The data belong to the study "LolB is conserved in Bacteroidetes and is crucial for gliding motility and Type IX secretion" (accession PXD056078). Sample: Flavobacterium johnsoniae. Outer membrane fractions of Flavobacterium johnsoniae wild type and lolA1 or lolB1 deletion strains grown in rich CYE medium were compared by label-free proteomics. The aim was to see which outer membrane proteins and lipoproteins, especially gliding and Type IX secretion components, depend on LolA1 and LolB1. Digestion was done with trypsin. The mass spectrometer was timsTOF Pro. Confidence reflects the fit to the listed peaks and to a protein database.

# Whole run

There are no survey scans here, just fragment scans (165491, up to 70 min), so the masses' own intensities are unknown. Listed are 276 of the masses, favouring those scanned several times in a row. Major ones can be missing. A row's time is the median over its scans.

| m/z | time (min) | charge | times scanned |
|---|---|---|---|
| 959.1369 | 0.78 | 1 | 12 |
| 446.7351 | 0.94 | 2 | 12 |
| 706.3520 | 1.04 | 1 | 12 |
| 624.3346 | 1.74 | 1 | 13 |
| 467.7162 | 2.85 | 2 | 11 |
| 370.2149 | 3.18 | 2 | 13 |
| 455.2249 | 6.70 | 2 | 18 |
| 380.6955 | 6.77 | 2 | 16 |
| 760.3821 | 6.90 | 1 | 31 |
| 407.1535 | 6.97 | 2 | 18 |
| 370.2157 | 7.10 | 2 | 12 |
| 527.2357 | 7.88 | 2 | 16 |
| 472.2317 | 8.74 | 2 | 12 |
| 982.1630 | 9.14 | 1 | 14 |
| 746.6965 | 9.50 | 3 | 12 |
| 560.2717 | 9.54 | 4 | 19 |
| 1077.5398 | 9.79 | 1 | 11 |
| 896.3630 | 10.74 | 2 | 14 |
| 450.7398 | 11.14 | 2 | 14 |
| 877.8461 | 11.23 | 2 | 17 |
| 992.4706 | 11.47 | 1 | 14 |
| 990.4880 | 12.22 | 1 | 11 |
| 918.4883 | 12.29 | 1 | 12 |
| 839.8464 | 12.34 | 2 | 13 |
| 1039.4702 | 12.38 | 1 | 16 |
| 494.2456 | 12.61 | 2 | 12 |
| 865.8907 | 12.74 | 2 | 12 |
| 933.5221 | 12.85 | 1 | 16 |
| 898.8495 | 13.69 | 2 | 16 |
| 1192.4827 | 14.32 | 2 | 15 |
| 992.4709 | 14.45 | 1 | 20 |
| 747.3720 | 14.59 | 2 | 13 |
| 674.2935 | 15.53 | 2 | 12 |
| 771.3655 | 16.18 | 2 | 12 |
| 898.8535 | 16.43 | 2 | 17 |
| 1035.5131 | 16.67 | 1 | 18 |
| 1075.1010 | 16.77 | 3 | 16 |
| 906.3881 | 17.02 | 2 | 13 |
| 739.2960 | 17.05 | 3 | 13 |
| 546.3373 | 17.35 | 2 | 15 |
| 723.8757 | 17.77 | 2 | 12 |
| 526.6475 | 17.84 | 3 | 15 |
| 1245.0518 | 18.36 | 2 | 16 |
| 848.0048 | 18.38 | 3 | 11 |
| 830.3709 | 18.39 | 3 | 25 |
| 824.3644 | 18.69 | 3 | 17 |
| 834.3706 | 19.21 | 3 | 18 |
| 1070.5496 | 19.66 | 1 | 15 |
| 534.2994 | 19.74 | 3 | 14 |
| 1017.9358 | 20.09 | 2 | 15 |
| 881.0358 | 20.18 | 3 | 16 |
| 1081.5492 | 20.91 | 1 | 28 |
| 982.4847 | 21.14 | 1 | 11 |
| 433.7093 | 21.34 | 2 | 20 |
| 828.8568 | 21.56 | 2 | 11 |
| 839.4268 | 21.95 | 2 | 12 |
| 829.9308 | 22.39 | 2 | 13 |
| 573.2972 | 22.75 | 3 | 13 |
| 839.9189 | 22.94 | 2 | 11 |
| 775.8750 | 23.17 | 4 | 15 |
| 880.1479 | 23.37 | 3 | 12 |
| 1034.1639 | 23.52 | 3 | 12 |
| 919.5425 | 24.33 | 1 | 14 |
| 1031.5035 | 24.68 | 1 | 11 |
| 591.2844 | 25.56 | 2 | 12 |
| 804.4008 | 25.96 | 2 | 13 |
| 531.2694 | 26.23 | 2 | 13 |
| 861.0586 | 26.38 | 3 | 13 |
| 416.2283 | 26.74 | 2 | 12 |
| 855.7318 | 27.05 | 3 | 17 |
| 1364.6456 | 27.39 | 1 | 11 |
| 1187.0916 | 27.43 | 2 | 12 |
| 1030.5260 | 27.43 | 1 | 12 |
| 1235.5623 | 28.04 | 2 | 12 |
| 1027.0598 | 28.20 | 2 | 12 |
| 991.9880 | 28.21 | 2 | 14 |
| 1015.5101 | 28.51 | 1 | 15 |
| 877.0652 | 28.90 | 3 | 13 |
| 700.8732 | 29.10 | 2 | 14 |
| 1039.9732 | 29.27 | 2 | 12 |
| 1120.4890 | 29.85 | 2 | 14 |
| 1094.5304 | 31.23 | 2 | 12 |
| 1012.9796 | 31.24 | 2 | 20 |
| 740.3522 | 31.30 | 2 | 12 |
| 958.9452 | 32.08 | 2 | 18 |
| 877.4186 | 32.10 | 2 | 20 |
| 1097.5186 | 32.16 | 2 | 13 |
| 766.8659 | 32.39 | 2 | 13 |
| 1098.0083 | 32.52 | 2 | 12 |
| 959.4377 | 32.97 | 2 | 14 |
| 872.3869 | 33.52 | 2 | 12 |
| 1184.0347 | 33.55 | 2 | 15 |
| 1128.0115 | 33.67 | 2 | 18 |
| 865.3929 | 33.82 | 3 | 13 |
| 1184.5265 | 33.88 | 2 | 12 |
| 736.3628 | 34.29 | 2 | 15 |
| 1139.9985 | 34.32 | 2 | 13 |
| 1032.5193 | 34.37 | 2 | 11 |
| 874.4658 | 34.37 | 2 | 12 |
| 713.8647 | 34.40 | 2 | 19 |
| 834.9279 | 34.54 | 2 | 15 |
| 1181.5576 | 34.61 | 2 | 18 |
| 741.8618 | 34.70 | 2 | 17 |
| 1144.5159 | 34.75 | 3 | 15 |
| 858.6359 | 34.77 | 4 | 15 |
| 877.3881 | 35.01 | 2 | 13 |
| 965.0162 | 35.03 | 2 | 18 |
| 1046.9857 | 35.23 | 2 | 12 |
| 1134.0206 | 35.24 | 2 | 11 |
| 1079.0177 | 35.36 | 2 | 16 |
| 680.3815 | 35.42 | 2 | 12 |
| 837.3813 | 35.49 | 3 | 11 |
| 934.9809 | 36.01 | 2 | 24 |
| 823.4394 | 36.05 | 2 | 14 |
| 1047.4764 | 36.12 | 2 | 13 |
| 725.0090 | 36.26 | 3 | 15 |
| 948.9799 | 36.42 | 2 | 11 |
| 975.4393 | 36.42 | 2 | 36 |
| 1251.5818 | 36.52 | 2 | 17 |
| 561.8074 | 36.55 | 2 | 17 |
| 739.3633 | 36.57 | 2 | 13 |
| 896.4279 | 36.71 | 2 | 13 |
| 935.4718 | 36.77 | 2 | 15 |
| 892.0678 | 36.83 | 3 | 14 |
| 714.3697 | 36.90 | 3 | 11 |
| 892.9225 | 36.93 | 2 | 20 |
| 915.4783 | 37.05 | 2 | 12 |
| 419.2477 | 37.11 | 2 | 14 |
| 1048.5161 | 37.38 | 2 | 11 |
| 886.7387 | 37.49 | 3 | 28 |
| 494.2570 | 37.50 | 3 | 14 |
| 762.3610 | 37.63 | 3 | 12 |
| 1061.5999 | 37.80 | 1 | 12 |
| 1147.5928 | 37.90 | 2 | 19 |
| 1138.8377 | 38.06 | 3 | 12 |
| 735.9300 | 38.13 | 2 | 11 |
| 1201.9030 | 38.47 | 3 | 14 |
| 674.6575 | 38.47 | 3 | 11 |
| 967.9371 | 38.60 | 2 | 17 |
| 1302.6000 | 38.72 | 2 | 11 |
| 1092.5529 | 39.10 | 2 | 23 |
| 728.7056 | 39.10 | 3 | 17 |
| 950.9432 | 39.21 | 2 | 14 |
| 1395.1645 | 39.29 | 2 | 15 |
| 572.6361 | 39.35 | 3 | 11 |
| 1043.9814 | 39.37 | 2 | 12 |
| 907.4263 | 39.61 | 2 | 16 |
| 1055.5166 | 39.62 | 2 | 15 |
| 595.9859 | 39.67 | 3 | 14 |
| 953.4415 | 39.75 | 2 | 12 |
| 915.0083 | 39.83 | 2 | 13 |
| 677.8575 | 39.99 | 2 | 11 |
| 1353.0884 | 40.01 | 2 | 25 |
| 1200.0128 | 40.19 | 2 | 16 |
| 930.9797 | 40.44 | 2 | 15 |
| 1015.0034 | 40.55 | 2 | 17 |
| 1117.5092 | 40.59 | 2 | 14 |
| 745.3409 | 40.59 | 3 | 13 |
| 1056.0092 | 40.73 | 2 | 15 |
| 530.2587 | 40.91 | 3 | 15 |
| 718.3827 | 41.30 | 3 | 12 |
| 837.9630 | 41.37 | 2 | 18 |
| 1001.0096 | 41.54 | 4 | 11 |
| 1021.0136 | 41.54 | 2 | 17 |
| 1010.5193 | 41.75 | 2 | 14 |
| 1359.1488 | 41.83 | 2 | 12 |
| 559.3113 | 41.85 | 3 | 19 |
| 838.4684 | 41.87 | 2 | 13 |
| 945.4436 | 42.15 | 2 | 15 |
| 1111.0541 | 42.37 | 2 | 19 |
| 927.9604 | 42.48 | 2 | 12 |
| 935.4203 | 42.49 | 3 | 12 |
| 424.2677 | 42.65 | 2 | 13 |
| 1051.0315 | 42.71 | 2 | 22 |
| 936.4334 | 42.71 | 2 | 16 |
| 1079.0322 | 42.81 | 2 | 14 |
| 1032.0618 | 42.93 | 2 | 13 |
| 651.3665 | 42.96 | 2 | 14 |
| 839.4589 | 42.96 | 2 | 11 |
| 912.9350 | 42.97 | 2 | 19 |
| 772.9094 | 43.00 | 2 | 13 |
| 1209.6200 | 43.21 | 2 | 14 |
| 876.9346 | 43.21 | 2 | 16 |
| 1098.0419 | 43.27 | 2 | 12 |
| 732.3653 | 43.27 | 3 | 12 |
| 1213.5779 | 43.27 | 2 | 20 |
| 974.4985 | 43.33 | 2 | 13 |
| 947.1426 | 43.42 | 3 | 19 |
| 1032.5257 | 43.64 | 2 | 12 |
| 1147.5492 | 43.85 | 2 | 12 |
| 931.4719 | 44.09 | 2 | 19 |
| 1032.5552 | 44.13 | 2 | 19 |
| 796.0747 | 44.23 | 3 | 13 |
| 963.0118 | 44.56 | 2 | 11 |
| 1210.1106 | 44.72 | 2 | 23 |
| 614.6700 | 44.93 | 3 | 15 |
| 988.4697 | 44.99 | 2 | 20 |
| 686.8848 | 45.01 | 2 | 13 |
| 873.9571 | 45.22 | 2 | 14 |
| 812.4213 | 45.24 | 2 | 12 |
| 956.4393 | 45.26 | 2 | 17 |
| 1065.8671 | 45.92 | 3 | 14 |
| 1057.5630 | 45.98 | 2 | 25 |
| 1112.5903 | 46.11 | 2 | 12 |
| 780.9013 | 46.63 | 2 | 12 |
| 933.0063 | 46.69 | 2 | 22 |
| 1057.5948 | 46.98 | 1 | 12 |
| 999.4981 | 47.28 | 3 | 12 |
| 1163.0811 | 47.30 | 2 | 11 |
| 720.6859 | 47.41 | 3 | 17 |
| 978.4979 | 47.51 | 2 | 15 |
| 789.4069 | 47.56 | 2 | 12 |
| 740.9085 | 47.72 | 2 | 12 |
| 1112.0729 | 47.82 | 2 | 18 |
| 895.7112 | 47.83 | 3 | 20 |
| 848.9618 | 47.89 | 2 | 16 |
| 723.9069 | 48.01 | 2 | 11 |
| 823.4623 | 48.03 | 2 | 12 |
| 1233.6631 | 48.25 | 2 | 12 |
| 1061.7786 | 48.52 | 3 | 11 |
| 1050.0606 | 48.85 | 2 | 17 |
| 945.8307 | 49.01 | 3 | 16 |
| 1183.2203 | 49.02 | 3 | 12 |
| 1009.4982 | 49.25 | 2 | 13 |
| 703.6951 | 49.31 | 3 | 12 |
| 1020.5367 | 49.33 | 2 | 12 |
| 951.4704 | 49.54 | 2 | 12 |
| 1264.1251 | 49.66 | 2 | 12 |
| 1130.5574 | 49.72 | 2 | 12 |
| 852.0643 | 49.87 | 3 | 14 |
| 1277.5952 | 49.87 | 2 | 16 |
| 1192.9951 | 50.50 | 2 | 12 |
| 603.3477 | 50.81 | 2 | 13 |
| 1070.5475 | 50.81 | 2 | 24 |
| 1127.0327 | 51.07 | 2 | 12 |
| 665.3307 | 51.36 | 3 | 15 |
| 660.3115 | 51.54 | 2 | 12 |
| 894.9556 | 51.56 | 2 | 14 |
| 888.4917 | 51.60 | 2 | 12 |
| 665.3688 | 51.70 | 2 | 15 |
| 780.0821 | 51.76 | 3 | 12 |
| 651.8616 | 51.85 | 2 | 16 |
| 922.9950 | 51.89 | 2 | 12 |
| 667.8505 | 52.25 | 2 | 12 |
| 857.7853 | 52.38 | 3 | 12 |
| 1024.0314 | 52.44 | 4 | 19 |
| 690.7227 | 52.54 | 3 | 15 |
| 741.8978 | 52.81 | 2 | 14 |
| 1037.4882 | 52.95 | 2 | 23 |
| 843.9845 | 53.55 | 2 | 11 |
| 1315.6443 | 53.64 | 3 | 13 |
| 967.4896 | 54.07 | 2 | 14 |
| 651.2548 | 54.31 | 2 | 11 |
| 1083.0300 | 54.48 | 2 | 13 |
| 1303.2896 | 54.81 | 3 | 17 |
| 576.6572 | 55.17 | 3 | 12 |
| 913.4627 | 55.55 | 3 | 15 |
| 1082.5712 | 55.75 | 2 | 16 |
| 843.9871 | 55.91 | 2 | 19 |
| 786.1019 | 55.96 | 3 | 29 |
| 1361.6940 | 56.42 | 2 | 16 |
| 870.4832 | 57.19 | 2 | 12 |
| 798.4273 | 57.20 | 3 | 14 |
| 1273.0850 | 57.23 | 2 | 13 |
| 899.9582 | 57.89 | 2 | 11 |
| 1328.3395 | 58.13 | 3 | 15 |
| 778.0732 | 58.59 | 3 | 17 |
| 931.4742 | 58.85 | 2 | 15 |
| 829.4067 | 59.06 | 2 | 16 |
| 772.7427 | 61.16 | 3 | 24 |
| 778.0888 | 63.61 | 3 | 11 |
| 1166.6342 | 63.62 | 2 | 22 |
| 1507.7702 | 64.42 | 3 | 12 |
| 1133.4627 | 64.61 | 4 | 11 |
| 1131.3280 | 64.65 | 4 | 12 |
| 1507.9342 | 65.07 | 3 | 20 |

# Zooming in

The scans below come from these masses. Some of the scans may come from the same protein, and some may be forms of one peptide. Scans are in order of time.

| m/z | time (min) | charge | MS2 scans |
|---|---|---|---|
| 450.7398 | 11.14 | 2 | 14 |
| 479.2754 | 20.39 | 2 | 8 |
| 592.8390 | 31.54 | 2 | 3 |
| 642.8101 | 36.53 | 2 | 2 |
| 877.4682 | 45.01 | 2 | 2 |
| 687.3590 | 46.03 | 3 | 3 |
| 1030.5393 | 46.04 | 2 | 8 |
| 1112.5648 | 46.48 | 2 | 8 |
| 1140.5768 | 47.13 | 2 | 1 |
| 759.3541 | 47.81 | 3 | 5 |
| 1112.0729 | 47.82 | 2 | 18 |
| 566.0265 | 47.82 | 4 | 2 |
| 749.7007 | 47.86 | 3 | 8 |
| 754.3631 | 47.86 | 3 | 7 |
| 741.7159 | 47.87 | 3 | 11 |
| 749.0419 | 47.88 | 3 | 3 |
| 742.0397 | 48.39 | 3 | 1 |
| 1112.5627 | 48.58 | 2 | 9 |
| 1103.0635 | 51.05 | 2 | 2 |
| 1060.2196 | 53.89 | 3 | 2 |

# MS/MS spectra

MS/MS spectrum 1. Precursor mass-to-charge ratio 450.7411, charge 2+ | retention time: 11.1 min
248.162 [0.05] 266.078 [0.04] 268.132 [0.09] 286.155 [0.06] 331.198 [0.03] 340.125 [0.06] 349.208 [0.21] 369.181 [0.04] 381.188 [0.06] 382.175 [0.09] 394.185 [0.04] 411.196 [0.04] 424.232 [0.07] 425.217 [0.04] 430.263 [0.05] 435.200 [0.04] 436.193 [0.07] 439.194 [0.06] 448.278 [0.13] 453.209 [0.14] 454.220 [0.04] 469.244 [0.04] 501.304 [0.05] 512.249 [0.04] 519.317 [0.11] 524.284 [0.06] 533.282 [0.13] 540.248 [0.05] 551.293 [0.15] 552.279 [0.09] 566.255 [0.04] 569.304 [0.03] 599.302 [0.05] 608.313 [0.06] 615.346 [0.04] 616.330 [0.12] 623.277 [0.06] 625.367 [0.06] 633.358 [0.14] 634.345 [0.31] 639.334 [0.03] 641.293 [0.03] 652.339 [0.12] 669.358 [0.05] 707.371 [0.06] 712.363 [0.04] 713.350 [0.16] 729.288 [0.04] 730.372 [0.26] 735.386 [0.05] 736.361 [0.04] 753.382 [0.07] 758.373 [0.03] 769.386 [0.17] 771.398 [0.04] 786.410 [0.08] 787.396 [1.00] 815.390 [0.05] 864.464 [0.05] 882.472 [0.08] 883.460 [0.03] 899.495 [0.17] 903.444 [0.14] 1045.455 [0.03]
Best hit: LGN(-17.03)NAVTTK, probability 65%; else LGNN(-17.03)AVTTK, probability 10%
Localization is not certain.
From: RagB/SusD domain protein (Fjoh_0404, A5FMX2), if the peptide is right
Fragment assignments under the best match: y2 at 248.162 | y3 at 349.208 | y4 at 448.278 | y5 at 519.317 | y6 at 633.358 | y7 at 730.372 | y8 at 787.396 | b3 at 268.132 | b4 at 382.175 | b5 at 453.209 | b6 at 552.279 | y3-H2O at 331.198 | y4-H2O at 430.263 | y5-H2O at 501.304 | y6-H2O at 615.346 | y6-NH3 at 616.330 | y7-H2O at 712.363 | y7-NH3 at 713.350 | y8-H2O at 769.386 | b5-H2O at 435.200 | b8-H2O at 736.361 | a5 at 425.217 | a6 at 524.284 | int(GN(-17.03)NA) at 340.125

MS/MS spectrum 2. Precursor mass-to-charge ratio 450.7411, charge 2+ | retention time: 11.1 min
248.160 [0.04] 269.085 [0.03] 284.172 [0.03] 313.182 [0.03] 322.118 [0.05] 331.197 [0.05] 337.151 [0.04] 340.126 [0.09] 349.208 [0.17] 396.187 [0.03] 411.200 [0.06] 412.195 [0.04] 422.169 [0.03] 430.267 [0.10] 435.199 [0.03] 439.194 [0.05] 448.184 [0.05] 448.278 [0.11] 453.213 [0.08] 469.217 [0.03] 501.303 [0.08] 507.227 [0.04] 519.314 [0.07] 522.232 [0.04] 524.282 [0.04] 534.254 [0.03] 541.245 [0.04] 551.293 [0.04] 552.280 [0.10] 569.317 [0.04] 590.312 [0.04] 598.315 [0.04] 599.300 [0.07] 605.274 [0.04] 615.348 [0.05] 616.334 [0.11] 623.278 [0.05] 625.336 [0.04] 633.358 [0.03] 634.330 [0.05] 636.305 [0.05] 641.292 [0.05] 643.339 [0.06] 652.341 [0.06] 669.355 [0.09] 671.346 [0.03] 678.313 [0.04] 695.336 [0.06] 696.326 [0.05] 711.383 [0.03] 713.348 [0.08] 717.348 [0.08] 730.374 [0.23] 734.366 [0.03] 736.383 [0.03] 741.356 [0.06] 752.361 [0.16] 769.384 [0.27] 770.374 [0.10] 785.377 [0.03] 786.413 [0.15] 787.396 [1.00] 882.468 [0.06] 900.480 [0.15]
Best hit: LGN(-17.03)NAVTTK, probability 45%; else LGNN(-17.03)AVTTK, probability 30%
Localization is not certain.
From: RagB/SusD domain protein (Fjoh_0404, A5FMX2), if the peptide is right
Fragment assignments under the best match: y2 at 248.160 | y3 at 349.208 | y4 at 448.278 | y5 at 519.314 | y6 at 633.358 | y7 at 730.374 | y8 at 787.396 | b5 at 453.213 | b6 at 552.280 | y3-H2O at 331.197 | y4-H2O at 430.267 | y5-H2O at 501.303 | y6-H2O at 615.348 | y6-NH3 at 616.334 | y7-NH3 at 713.348 | y8-H2O at 769.384 | y8-NH3 at 770.374 | b5-H2O at 435.199 | b7-NH3 at 636.305 | a6 at 524.282 | parent at 900.480 | int(GN(-17.03)NA) at 340.126

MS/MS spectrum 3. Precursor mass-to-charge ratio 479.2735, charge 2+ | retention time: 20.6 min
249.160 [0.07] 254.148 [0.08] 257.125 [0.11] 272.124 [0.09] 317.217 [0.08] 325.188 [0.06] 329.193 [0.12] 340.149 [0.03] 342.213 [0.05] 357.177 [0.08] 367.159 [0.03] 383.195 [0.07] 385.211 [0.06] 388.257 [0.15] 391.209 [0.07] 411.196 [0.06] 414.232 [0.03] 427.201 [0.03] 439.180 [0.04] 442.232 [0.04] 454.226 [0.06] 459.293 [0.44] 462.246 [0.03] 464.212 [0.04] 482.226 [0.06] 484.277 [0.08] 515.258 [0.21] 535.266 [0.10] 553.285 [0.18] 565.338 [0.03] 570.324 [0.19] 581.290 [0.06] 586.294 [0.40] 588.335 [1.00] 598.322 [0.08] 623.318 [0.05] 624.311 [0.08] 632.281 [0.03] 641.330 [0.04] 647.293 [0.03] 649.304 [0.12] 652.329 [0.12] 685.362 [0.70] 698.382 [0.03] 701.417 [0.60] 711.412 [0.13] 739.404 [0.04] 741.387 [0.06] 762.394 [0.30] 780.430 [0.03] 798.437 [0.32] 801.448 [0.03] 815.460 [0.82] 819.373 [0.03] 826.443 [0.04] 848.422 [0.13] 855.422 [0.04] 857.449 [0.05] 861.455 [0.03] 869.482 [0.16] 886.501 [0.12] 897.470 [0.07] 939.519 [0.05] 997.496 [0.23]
Best hit: AANLEAAVAK, probability 99%
From: RagB/SusD domain protein (Fjoh_0404, A5FMX2)
Fragment assignments: y3 at 317.217 | y4 at 388.257 | y5 at 459.293 | y6 at 588.335 | y7 at 701.417 | y8 at 815.460 | y9 at 886.501 | b3 at 257.125 | b7 at 641.330 | y6-H2O at 570.324 | y7-H2O^2+ at 342.213 | y8-NH3 at 798.437 | y9-NH3 at 869.482 | b5-NH3 at 482.226 | b7-H2O at 623.318 | b7-NH3 at 624.311 | int(EAA) at 272.124 | int(NLE) at 357.177 | int(LEAA) at 385.211

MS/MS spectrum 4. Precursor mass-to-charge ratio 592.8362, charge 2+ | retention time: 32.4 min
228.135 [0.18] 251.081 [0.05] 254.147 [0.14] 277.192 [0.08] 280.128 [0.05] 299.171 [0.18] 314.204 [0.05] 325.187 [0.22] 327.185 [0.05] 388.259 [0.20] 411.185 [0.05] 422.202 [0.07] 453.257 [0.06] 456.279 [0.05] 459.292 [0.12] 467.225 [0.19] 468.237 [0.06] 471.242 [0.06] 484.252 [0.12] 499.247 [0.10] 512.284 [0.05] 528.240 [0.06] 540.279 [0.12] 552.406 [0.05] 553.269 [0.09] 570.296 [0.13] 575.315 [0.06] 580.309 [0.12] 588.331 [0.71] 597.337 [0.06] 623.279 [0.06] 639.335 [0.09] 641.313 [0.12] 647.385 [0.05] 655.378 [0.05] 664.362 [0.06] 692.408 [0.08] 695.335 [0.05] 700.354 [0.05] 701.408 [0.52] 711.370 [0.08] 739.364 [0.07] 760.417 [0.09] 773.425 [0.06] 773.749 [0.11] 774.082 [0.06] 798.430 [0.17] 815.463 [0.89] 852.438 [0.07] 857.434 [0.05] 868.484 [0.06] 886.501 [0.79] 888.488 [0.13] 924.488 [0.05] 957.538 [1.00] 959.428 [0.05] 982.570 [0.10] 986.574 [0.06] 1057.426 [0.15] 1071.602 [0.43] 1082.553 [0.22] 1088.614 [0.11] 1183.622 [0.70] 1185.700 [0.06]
Compared with scan 3, this peptide measures about 227.13 Da heavier. The peaks in common include scan 3's y4, y5, y6, y8 and y9. Moved by the same mass: scan 3's b3 to 484.252 (b5 here).
Best hit: LNAANLEAAVAK, probability 99%
From: RagB/SusD domain protein (Fjoh_0404, A5FMX2)
Fragment assignments: y4 at 388.259 | y5 at 459.292 | y6 at 588.331 | y8 at 815.463 | y9 at 886.501 | y10 at 957.538 | b2 at 228.135 | b3 at 299.171 | b5 at 484.252 | b6 at 597.337 | y8-NH3 at 798.430 | y9-H2O at 868.484 | b5-NH3 at 467.225 | b6-NH3 at 580.309

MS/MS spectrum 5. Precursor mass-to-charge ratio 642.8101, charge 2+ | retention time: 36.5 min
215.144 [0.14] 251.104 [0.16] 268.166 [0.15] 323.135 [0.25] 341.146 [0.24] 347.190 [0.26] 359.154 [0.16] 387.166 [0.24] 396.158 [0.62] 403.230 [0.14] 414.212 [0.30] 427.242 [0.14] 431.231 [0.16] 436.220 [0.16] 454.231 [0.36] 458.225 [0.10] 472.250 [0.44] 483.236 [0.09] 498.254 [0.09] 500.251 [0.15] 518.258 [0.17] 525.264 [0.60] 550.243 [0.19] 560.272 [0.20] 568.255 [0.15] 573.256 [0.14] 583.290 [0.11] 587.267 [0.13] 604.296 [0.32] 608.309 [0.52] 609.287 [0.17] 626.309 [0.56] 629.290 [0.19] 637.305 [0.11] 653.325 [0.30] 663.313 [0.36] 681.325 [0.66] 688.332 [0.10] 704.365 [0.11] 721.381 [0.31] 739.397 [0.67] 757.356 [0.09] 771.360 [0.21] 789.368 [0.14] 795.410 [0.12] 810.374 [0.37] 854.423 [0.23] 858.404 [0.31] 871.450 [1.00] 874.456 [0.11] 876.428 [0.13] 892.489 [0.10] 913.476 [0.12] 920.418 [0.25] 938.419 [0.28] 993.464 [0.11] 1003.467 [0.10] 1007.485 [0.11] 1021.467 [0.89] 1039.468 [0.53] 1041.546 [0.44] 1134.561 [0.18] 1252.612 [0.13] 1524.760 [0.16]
Best hit: YSYPGIEQTLN, probability 99%
From: RagB/SusD domain protein (Fjoh_0404, A5FMX2)
Fragment assignments: y3 at 347.190 | y5 at 604.296 | y8 at 871.450 | b2 at 251.104 | b6 at 681.325 | b7 at 810.374 | b8 at 938.419 | b9 at 1039.468 | y4-NH3 at 458.225 | y5-NH3 at 587.267 | y8-NH3 at 854.423 | b3-H2O at 396.158 | b6-H2O at 663.313 | b8-H2O at 920.418 | b9-H2O at 1021.467 | b10-H2O at 1134.561 | a6 at 653.325 | int(PGI) at 268.166 | int(EQT-H2O) at 341.146 | int(EQT) at 359.154 | int(YPGI) at 431.231 | int(PGIEQ) at 525.264

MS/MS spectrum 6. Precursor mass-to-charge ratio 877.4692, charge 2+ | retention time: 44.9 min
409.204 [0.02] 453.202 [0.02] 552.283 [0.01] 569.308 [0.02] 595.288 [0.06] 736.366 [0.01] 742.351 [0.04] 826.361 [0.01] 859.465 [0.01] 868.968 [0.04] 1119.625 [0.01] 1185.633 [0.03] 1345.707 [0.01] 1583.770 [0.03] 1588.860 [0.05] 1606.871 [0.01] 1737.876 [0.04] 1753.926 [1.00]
Best hit: LGNNAVTTKLFWDKF, probability 90%
From: RagB/SusD domain protein (Fjoh_0404, A5FMX2)
Fragment assignments: y3 at 409.204 | y4 at 595.288 | y5 at 742.351 | y9 at 1185.633 | b6 at 569.308 | b12 at 1345.707 | b14 at 1588.860 | b5-NH3 at 453.202 | b6-NH3 at 552.283 | parent-NH3^2+ at 868.968 | parent at 1753.926

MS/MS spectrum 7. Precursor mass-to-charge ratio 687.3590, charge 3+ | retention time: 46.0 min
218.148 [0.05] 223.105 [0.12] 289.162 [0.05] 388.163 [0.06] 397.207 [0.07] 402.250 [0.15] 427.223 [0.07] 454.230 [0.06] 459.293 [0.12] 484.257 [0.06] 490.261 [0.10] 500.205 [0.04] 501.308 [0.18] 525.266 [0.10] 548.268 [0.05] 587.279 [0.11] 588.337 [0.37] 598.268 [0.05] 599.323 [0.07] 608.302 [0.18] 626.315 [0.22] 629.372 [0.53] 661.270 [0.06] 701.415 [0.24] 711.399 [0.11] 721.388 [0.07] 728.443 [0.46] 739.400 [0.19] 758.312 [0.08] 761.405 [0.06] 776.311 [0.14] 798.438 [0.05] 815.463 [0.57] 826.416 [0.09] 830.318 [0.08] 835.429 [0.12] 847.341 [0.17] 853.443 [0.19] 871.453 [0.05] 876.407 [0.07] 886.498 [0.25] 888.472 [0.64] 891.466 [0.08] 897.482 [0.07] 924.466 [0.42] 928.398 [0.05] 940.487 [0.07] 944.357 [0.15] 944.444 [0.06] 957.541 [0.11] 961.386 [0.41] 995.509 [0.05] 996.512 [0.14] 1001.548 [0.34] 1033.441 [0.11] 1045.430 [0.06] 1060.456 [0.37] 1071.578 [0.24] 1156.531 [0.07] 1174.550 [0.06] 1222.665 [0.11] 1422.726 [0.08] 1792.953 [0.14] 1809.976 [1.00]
Relative to scan 4, this peptide measures about 875.40 Da heavier. Shared peaks include that scan's y5, y6, y8, y9 and y10.
Best hit: SYPGIEQTLNAANLEAAVAK, probability 99%
From: RagB/SusD domain protein (Fjoh_0404, A5FMX2)
Fragment assignments: y2 at 218.148 | y5 at 459.293 | y6 at 588.337 | y7 at 701.415 | y8 at 815.463 | y9 at 886.498 | y10 at 957.541 | y11 at 1071.578 | y18 at 1809.976 | b8 at 876.407 | y8-NH3 at 798.438 | y18-NH3 at 1792.953 | a2 at 223.105 | int(PGIE) at 397.207 | int(PGIEQ) at 525.266 | int(PGIEQT) at 626.315

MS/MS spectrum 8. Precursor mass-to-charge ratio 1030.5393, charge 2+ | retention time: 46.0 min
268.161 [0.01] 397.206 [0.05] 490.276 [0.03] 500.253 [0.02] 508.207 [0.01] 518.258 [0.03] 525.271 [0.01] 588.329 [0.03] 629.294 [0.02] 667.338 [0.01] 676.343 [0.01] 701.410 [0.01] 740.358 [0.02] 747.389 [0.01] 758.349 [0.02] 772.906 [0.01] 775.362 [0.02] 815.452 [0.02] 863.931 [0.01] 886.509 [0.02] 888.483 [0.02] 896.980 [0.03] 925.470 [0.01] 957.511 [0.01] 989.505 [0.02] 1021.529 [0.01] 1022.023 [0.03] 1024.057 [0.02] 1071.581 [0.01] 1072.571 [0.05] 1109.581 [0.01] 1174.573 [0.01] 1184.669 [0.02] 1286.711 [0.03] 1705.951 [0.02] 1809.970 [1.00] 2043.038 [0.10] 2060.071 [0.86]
The same neutral mass as scan 7, at another charge and at about the same time. Shared peaks include scan 7's y6, y7, y8, y9, y11 and y18.
Best hit: SYPGIEQTLNAANLEAAVAK, probability 90%
From: RagB/SusD domain protein (Fjoh_0404, A5FMX2)
Fragment assignments: y6 at 588.329 | y7 at 701.410 | y8 at 815.452 | y9 at 886.509 | y11 at 1071.581 | y12 at 1184.669 | y18 at 1809.970 | b5 at 518.258 | b7 at 775.362 | b9 at 989.505 | b11 at 1174.573 | y18-NH3^2+ at 896.980 | b5-H2O at 500.253 | b6-H2O at 629.294 | b7-NH3 at 758.349 | parent-H2O^2+ at 1021.529 | parent-NH3^2+ at 1022.023 | parent at 2060.071 | int(PGIE) at 397.206

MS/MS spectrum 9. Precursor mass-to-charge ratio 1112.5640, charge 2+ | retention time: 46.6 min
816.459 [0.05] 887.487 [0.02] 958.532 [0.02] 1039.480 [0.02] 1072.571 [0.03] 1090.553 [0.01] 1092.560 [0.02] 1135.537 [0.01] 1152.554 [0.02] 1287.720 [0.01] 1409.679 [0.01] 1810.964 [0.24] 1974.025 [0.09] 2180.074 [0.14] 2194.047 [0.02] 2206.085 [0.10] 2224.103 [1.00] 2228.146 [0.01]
Best hit: YSYPGIEQTLNAAN(+0.98)LEAAVAK, probability 80%
From: RagB/SusD domain protein (Fjoh_0404, A5FMX2), if the peptide is right
Fragment assignments: y8 at 816.459 | y9 at 887.487 | y10 at 958.532 | y11 at 1072.571 | y18 at 1810.964 | y19 at 1974.025 | b9 at 1039.480 | b10 at 1152.554 | b10-NH3 at 1135.537

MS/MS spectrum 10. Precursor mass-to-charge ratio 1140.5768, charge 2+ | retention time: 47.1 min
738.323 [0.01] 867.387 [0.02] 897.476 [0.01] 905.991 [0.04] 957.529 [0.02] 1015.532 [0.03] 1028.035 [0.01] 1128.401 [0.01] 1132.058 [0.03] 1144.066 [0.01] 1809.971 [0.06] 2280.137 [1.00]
Best hit: (+57.02)-YSYPGIEQTLNAANLEAAVAK, probability 30%
From: RagB/SusD domain protein (Fjoh_0404, A5FMX2), if the peptide is right
Fragment assignments: y10 at 957.529 | y18 at 1809.971 | b7 at 867.387 | parent-NH3^2+ at 1132.058 | parent at 2280.137

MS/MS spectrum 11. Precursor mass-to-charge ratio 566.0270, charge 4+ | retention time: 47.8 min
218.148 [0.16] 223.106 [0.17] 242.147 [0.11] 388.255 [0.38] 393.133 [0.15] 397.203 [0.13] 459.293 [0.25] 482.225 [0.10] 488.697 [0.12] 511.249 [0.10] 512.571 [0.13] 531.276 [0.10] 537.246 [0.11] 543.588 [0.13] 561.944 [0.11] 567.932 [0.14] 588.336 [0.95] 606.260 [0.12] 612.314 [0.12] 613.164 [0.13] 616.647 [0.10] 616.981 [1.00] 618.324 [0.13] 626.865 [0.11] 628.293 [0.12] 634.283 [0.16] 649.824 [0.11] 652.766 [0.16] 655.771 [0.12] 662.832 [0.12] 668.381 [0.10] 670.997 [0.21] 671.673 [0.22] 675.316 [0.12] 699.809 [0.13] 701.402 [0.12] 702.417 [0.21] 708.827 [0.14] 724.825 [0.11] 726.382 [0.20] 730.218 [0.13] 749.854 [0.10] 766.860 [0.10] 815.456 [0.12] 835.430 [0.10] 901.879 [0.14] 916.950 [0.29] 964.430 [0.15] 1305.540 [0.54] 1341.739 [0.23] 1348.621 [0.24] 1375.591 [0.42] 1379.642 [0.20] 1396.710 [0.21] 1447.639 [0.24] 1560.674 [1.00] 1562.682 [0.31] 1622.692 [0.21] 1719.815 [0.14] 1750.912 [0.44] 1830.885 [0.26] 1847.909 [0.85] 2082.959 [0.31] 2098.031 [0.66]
Best hit: YSYPGIEQTLNAANLEAAVAK, carrying a calcium ion in place of two protons (+37.947 Da) at an undetermined site, probability 40%
From: RagB/SusD domain protein (Fjoh_0404, A5FMX2), if the peptide is right
Fragment assignments: y2 at 218.148 | y4 at 388.255 | y5 at 459.293 | y6 at 588.336 | y8 at 815.456 | y18 at 1847.909 | y20 at 2098.031 | b12 at 1375.591 | b14 at 1560.674 | y18-NH3 at 1830.885 | a2 at 223.106

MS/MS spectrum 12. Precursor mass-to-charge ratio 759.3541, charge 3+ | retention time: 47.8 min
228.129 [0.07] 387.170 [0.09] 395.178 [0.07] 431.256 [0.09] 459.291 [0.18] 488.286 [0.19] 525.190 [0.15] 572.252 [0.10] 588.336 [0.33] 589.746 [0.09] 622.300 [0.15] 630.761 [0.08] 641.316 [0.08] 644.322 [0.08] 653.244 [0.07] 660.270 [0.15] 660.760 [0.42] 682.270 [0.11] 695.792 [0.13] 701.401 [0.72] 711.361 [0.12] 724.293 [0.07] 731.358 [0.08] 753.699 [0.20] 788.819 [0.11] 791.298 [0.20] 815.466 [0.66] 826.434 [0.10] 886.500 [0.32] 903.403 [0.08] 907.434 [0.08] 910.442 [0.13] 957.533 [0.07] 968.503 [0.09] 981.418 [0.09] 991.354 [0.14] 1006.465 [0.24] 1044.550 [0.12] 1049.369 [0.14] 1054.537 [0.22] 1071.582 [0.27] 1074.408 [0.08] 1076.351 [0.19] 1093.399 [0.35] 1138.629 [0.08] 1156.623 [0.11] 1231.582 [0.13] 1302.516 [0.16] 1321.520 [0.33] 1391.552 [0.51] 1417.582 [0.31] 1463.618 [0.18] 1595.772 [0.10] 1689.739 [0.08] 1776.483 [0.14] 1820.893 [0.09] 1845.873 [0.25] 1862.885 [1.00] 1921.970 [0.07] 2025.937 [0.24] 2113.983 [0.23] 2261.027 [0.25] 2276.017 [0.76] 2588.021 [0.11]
Best hit: YSYPGIEQTLNAANLEAAVAK and an iron(III) ion in place of three protons (+52.911 Da), position not fixed by the fragments, probability 40%
From: RagB/SusD domain protein (Fjoh_0404, A5FMX2), if the peptide is right
Fragment assignments: y5 at 459.291 | y6 at 588.336 | y8 at 815.466 | y9 at 886.500 | y10 at 957.533 | y11 at 1071.582 | y18 at 1862.885 | y19 at 2025.937 | b8 at 991.354 | y11-NH3 at 1054.537 | y18-NH3 at 1845.873

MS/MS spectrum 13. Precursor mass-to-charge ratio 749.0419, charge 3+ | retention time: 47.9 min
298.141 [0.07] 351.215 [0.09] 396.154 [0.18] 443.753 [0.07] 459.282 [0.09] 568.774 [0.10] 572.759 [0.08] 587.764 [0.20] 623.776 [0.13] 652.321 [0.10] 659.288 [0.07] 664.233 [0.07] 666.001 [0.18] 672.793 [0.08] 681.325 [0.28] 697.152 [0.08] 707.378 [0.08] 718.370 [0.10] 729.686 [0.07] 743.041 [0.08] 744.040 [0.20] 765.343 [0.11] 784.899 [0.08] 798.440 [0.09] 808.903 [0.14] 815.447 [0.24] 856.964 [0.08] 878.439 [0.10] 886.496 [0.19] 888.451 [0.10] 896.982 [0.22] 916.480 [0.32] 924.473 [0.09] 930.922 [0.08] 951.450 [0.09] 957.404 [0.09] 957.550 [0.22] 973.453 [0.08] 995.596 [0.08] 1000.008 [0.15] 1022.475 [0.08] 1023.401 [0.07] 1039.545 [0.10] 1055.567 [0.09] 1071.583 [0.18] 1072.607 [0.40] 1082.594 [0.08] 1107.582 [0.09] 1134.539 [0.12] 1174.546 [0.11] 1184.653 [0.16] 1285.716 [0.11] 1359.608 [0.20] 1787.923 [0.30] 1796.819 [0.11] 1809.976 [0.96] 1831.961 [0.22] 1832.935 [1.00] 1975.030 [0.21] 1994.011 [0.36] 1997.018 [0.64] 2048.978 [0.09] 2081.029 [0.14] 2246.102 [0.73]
Relative to scan 8, the neutral mass is about 185.04 Da heavier. Recurring here: that scan's y8, y9, y11 and y12. Shifted by that mass: scan 8's b9 to 1174.546 (b10 here), b11 to 1359.608 (b12 here).
Best hit: YSYPGIEQTLNAANLEAAVAK + a sodium ion in place of a proton (+21.982 Da) (site open), probability 90%
From: RagB/SusD domain protein (Fjoh_0404, A5FMX2)
Fragment assignments: y7^2+ at 351.215 | y8 at 815.447 | y9 at 886.496 | y9^2+ at 443.753 | y10 at 957.550 | y11 at 1071.583 | y12 at 1184.653 | y13 at 1285.716 | y14^2+ at 707.378 | y18 at 1831.961 | y18^2+ at 916.480 | b6 at 681.325 | b10 at 1174.546 | b12 at 1359.608 | y8-NH3 at 798.440 | b3-H2O at 396.154 | b20-H2O at 2081.029 | parent-H2O^3+ at 743.041

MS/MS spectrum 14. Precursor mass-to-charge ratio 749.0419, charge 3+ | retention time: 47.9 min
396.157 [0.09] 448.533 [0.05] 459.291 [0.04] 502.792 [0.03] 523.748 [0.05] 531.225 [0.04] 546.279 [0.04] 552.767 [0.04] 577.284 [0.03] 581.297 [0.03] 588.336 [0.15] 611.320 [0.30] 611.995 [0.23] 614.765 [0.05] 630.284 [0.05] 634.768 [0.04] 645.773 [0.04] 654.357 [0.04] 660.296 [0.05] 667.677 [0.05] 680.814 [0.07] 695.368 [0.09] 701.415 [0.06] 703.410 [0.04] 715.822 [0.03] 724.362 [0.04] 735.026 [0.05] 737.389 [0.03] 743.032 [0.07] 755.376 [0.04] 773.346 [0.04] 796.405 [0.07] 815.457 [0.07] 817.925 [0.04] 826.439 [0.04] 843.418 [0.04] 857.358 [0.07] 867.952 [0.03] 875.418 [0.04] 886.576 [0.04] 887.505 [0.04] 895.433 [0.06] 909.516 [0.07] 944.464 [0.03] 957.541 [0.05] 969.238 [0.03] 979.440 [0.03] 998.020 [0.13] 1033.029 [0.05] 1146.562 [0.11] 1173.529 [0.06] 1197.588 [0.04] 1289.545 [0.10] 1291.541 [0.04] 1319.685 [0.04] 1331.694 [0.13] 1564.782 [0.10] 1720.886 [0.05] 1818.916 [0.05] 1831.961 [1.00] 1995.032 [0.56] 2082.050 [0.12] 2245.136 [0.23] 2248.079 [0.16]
The same precursor as scan 13 and at about the same time. The peaks in common include that scan's y8, y10 and y18.
Best hit: YSYPGIEQTLNAANLEAAVAK plus a sodium ion in place of a proton (+21.982 Da), site not determined, probability 90%
From: RagB/SusD domain protein (Fjoh_0404, A5FMX2)
Fragment assignments: y5 at 459.291 | y6 at 588.336 | y7 at 701.415 | y8 at 815.457 | y10 at 957.541 | y15 at 1564.782 | y17^2+ at 867.952 | y18 at 1831.961 | y18^3+ at 611.320 | y19 at 1995.032 | y19^2+ at 998.020 | y20 at 2082.050 | y20-NH3^2+ at 1033.029 | b3-H2O at 396.157 | parent-H2O^3+ at 743.032

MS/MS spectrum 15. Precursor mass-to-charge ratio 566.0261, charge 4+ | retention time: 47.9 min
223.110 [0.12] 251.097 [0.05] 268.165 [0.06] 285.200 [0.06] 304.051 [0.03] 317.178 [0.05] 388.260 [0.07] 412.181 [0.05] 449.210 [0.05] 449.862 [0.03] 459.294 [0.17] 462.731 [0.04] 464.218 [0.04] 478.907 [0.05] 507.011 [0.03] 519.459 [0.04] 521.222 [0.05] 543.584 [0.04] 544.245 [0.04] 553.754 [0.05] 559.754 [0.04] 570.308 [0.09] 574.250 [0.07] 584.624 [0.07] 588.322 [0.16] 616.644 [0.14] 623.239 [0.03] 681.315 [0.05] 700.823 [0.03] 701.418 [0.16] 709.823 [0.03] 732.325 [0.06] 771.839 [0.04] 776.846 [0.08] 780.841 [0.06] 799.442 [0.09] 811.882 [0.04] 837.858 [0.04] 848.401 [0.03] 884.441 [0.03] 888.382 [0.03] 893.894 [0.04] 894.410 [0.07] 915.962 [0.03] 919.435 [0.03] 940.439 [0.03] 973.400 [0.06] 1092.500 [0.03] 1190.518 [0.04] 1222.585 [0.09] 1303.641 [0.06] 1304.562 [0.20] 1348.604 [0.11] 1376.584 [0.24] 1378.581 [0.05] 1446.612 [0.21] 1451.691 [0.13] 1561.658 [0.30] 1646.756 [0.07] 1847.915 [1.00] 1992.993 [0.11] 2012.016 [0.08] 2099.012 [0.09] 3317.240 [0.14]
Best hit: YSYPGIEQTLNAANLEAAVAK with a calcium ion in place of two protons (+37.947 Da); the site is not settled, probability 40%
From: RagB/SusD domain protein (Fjoh_0404, A5FMX2), if the peptide is right
Fragment assignments: y4 at 388.260 | y5 at 459.294 | y7 at 701.418 | y18 at 1847.915 | b6 at 681.315 | b10 at 1190.518 | b11 at 1304.562 | b13 at 1446.612 | y18-NH3^2+ at 915.962 | y19-H2O at 1992.993 | a2 at 223.110 | int(PGI) at 268.165

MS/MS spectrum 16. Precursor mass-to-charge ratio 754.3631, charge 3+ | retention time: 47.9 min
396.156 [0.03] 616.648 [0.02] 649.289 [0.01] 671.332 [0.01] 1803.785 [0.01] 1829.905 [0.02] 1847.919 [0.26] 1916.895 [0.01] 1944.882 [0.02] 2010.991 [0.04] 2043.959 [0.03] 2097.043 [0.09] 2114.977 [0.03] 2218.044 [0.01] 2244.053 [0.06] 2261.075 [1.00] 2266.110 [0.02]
Best hit: YSYPGIEQTLNAANLEAAVAK and a calcium ion in place of two protons (+37.947 Da), position not fixed by the fragments, probability 40%
From: RagB/SusD domain protein (Fjoh_0404, A5FMX2), if the peptide is right
Fragment assignments: y18 at 1847.919 | y18^3+ at 616.648 | y19 at 2010.991 | b18 at 1944.882 | b19 at 2043.959 | b20 at 2114.977 | y18-H2O at 1829.905 | b3-H2O at 396.156 | parent at 2261.075

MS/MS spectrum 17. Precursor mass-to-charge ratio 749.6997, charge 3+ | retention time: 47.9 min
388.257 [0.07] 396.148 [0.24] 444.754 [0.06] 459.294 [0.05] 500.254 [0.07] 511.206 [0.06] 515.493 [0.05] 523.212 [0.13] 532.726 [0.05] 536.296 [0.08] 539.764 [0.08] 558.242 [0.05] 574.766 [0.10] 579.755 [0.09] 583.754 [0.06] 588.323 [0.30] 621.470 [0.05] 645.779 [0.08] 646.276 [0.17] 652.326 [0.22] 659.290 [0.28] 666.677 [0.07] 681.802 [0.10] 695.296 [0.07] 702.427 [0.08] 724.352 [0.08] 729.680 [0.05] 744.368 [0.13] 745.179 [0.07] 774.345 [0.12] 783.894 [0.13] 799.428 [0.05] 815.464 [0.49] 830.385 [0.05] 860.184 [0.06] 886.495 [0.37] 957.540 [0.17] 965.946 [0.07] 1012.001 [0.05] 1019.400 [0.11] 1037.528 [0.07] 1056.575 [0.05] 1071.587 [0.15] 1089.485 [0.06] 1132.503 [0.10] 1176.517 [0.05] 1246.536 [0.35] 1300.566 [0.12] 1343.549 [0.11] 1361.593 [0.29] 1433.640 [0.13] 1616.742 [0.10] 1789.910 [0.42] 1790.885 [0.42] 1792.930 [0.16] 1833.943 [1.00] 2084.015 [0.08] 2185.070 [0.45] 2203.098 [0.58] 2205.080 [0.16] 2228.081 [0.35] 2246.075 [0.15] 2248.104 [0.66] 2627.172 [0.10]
Best hit: YSYPGIEQTLNAANLEAAVAK and an aluminium ion in place of three protons (+23.958 Da), position not fixed by the fragments, probability 40%
From: RagB/SusD domain protein (Fjoh_0404, A5FMX2), if the peptide is right
Fragment assignments: y4 at 388.257 | y5 at 459.294 | y8 at 815.464 | y9 at 886.495 | y10 at 957.540 | y11 at 1071.587 | y11^2+ at 536.296 | y15^2+ at 783.894 | y18 at 1833.943 | y20 at 2084.015 | b10 at 1176.517 | b12 at 1361.593

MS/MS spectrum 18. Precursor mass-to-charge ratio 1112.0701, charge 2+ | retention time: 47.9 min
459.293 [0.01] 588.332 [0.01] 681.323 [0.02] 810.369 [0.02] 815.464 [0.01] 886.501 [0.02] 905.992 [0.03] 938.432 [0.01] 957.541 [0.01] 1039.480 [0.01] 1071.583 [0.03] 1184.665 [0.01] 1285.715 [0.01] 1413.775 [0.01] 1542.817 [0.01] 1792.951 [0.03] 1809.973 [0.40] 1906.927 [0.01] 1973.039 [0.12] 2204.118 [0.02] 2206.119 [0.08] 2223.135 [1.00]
Relative to scan 13, the neutral mass is about 21.98 Da lighter. The peaks in common include scan 13's b6, y8, y9, y10, y11, y12 and y13. Shifted by that mass: scan 13's y18 to 1809.973.
Best hit: YSYPGIEQTLNAANLEAAVAK, probability 99%
From: RagB/SusD domain protein (Fjoh_0404, A5FMX2)
Fragment assignments: y5 at 459.293 | y6 at 588.332 | y8 at 815.464 | y9 at 886.501 | y10 at 957.541 | y11 at 1071.583 | y12 at 1184.665 | y13 at 1285.715 | y14 at 1413.775 | y15 at 1542.817 | y18 at 1809.973 | y19 at 1973.039 | b6 at 681.323 | b7 at 810.369 | b8 at 938.432 | b9 at 1039.480 | b18 at 1906.927 | y18-NH3 at 1792.951 | parent at 2223.135

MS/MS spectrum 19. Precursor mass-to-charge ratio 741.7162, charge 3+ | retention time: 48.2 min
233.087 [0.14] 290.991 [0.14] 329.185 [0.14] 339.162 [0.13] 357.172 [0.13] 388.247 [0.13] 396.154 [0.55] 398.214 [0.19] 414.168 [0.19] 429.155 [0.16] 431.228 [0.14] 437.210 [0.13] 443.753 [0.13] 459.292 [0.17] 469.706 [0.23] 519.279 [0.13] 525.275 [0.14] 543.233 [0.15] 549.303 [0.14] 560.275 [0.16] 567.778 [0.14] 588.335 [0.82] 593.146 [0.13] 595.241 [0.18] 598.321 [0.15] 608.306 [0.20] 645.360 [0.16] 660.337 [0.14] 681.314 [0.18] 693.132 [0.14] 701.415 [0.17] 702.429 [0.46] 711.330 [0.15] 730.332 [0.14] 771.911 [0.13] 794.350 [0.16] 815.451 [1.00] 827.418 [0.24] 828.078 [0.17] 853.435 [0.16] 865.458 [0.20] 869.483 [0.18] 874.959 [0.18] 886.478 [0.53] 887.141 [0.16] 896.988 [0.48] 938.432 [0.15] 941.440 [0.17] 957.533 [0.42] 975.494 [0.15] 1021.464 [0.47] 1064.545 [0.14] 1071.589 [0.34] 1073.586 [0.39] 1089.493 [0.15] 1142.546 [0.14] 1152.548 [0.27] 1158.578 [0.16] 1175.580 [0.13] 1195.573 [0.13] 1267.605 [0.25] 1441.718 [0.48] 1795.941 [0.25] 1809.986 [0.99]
Same neutral mass as scan 18, at another charge and at about the same time. Recurring here: that scan's b6, b8, y5, y6, y8, y10, y11 and y18.
Best hit: YSYPGIEQTLNAANLEAAVAK, probability 99%
From: RagB/SusD domain protein (Fjoh_0404, A5FMX2)
Fragment assignments: y5 at 459.292 | y6 at 588.335 | y7 at 701.415 | y8 at 815.451 | y9^2+ at 443.753 | y10 at 957.533 | y11 at 1071.589 | y15^2+ at 771.911 | y18 at 1809.986 | b3 at 414.168 | b6 at 681.314 | b8 at 938.432 | b10 at 1152.548 | y9-NH3 at 869.483 | y18-NH3^2+ at 896.988 | b3-H2O at 396.154 | b9-H2O at 1021.464 | int(YPGI) at 431.228

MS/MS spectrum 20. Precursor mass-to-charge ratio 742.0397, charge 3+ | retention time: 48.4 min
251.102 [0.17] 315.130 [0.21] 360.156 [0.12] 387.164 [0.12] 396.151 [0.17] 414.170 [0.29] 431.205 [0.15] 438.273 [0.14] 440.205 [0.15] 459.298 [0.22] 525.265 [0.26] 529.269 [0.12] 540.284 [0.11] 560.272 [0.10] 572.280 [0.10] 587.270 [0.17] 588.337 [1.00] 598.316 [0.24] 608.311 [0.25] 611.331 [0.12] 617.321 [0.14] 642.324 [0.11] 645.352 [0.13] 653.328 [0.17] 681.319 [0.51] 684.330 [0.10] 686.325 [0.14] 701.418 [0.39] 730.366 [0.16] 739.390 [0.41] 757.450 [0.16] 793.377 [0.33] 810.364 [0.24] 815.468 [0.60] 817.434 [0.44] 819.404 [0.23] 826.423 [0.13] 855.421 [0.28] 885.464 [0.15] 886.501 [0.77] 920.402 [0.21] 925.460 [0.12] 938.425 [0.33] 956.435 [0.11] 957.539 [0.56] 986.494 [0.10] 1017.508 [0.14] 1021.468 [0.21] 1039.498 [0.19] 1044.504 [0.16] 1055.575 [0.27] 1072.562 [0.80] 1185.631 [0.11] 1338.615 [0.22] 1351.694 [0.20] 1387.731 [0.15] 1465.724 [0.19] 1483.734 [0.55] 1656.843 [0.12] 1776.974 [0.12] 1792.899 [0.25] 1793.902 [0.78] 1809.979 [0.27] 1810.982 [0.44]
Compared with scan 19, this peptide measures about 0.97 Da heavier. Shared peaks include scan 19's b3, b6, b8, y5, y6, y7, y8 and y10. Shifted by that mass: scan 19's y11 to 1072.562, y18 to 1810.982.
Best hit: YSYPGIEQTLN(+0.98)AANLEAAVAK, probability 99%
From: RagB/SusD domain protein (Fjoh_0404, A5FMX2)
Fragment assignments: y5 at 459.298 | y6 at 588.337 | y7 at 701.418 | y8 at 815.468 | y9 at 886.501 | y10 at 957.539 | y11 at 1072.562 | y12 at 1185.631 | y18 at 1810.982 | b2 at 251.102 | b3 at 414.170 | b6 at 681.319 | b7 at 810.364 | b8 at 938.425 | b12 at 1338.615 | y18-NH3 at 1793.902 | b3-H2O at 396.151 | b8-H2O at 920.402 | b9-H2O at 1021.468 | a6 at 653.328 | int(PGIEQ) at 525.265

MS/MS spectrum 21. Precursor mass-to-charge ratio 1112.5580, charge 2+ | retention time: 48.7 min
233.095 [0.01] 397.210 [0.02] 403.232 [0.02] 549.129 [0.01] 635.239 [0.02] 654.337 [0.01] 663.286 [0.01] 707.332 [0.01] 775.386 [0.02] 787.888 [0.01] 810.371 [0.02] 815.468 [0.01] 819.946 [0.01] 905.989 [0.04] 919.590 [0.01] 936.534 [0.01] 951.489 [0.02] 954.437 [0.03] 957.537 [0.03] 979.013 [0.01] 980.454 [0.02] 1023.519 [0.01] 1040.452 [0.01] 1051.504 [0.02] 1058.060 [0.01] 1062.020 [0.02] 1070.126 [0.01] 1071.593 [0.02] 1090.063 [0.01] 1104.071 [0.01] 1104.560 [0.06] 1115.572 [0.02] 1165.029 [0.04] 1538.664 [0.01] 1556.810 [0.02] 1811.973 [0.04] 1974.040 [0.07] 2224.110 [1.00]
The same neutral mass as scan 20, at another charge and at about the same time. A modification may sit on another residue here, which would move the fragments between the two sites. Recurring here: scan 20's b7, y8 and y10.
Best hit: YSYPGIEQ(+0.98)TLNAANLEAAVAK, probability 80%; else YSYPGIEQTLN(+0.98)AANLEAAVAK, probability 5%
Localization is not certain.
From: RagB/SusD domain protein (Fjoh_0404, A5FMX2)
Fragment assignments under the best match: y8 at 815.468 | y10 at 957.537 | y11 at 1071.593 | y18^2+ at 905.989 | y19 at 1974.040 | b7 at 810.371 | b9 at 1040.452 | y16-H2O^2+ at 819.946 | y19-NH3^2+ at 979.013 | b2-H2O at 233.095 | parent-NH3^2+ at 1104.071

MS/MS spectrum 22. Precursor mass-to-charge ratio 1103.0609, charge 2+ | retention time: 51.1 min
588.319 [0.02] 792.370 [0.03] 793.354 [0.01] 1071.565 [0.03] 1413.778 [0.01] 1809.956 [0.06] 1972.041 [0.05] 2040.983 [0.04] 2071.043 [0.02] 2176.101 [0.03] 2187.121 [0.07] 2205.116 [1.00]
Best hit: YS(-18.01)YPGIEQTLNAANLEAAVAK, probability 35%
From: RagB/SusD domain protein (Fjoh_0404, A5FMX2), if the peptide is right
Fragment assignments: y11 at 1071.565 | y14 at 1413.778 | y18 at 1809.956 | b7 at 792.370 | b20-H2O at 2040.983 | parent at 2205.116

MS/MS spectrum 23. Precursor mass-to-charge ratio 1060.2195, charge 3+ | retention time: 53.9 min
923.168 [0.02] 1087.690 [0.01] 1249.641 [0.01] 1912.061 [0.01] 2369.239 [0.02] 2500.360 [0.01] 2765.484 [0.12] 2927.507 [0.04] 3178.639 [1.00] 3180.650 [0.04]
Best hit: unassigned

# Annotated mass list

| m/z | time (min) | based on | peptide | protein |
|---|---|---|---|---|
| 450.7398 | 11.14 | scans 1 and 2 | LGN(-17.03)NAVTTK (uncertain) | RagB/SusD domain protein (A5FMX2), if the peptide is right |
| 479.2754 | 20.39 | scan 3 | AANLEAAVAK | RagB/SusD domain protein (A5FMX2) |
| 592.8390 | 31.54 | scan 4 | LNAANLEAAVAK | RagB/SusD domain protein (A5FMX2) |
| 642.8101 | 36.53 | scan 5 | YSYPGIEQTLN | RagB/SusD domain protein (A5FMX2) |
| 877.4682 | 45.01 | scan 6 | LGNNAVTTKLFWDKF | RagB/SusD domain protein (A5FMX2) |
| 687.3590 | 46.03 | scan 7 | SYPGIEQTLNAANLEAAVAK | RagB/SusD domain protein (A5FMX2) |
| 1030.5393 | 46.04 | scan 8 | SYPGIEQTLNAANLEAAVAK | RagB/SusD domain protein (A5FMX2) |
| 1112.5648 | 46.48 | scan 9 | YSYPGIEQTLNAAN(+0.98)LEAAVAK (uncertain) | RagB/SusD domain protein (A5FMX2), if the peptide is right |
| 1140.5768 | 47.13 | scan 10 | (+57.02)-YSYPGIEQTLNAANLEAAVAK (only a guess) | RagB/SusD domain protein (A5FMX2), if the peptide is right |
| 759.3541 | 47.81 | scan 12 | YSYPGIEQTLNAANLEAAVAK with an iron(III) ion in place of three protons (+52.911 Da); the site is not settled (only a guess) | RagB/SusD domain protein (A5FMX2), if the peptide is right |
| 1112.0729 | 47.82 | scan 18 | YSYPGIEQTLNAANLEAAVAK | RagB/SusD domain protein (A5FMX2) |
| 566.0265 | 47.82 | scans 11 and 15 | YSYPGIEQTLNAANLEAAVAK with a calcium ion in place of two protons (+37.947 Da); the site is not settled (only a guess) | RagB/SusD domain protein (A5FMX2), if the peptide is right |
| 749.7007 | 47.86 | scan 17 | YSYPGIEQTLNAANLEAAVAK, carrying an aluminium ion in place of three protons (+23.958 Da) at an undetermined site (only a guess) | RagB/SusD domain protein (A5FMX2), if the peptide is right |
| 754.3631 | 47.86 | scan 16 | YSYPGIEQTLNAANLEAAVAK and a calcium ion in place of two protons (+37.947 Da), position not fixed by the fragments (only a guess) | RagB/SusD domain protein (A5FMX2), if the peptide is right |
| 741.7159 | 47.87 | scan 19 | YSYPGIEQTLNAANLEAAVAK | RagB/SusD domain protein (A5FMX2) |
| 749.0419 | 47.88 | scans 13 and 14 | YSYPGIEQTLNAANLEAAVAK plus a sodium ion in place of a proton (+21.982 Da), site not determined | RagB/SusD domain protein (A5FMX2) |
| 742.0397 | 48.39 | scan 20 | YSYPGIEQTLN(+0.98)AANLEAAVAK | RagB/SusD domain protein (A5FMX2) |
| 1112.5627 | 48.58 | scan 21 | YSYPGIEQ(+0.98)TLNAANLEAAVAK (site uncertain) | RagB/SusD domain protein (A5FMX2) |
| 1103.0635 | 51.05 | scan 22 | YS(-18.01)YPGIEQTLNAANLEAAVAK (only a guess) | RagB/SusD domain protein (A5FMX2), if the peptide is right |
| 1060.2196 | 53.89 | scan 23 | unassigned | - |

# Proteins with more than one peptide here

- Scans 3, 4, 5, 6, 7, 8, 13, 14, 18, 19, 20 and 21: 6 peptides of RagB/SusD domain protein (Fjoh_0404, A5FMX2). These scans cover residues 453-488 of its 488 residues. Scans 1, 2, 9, 10, 11, 12, 15, 16, 17 and 22 may belong here too.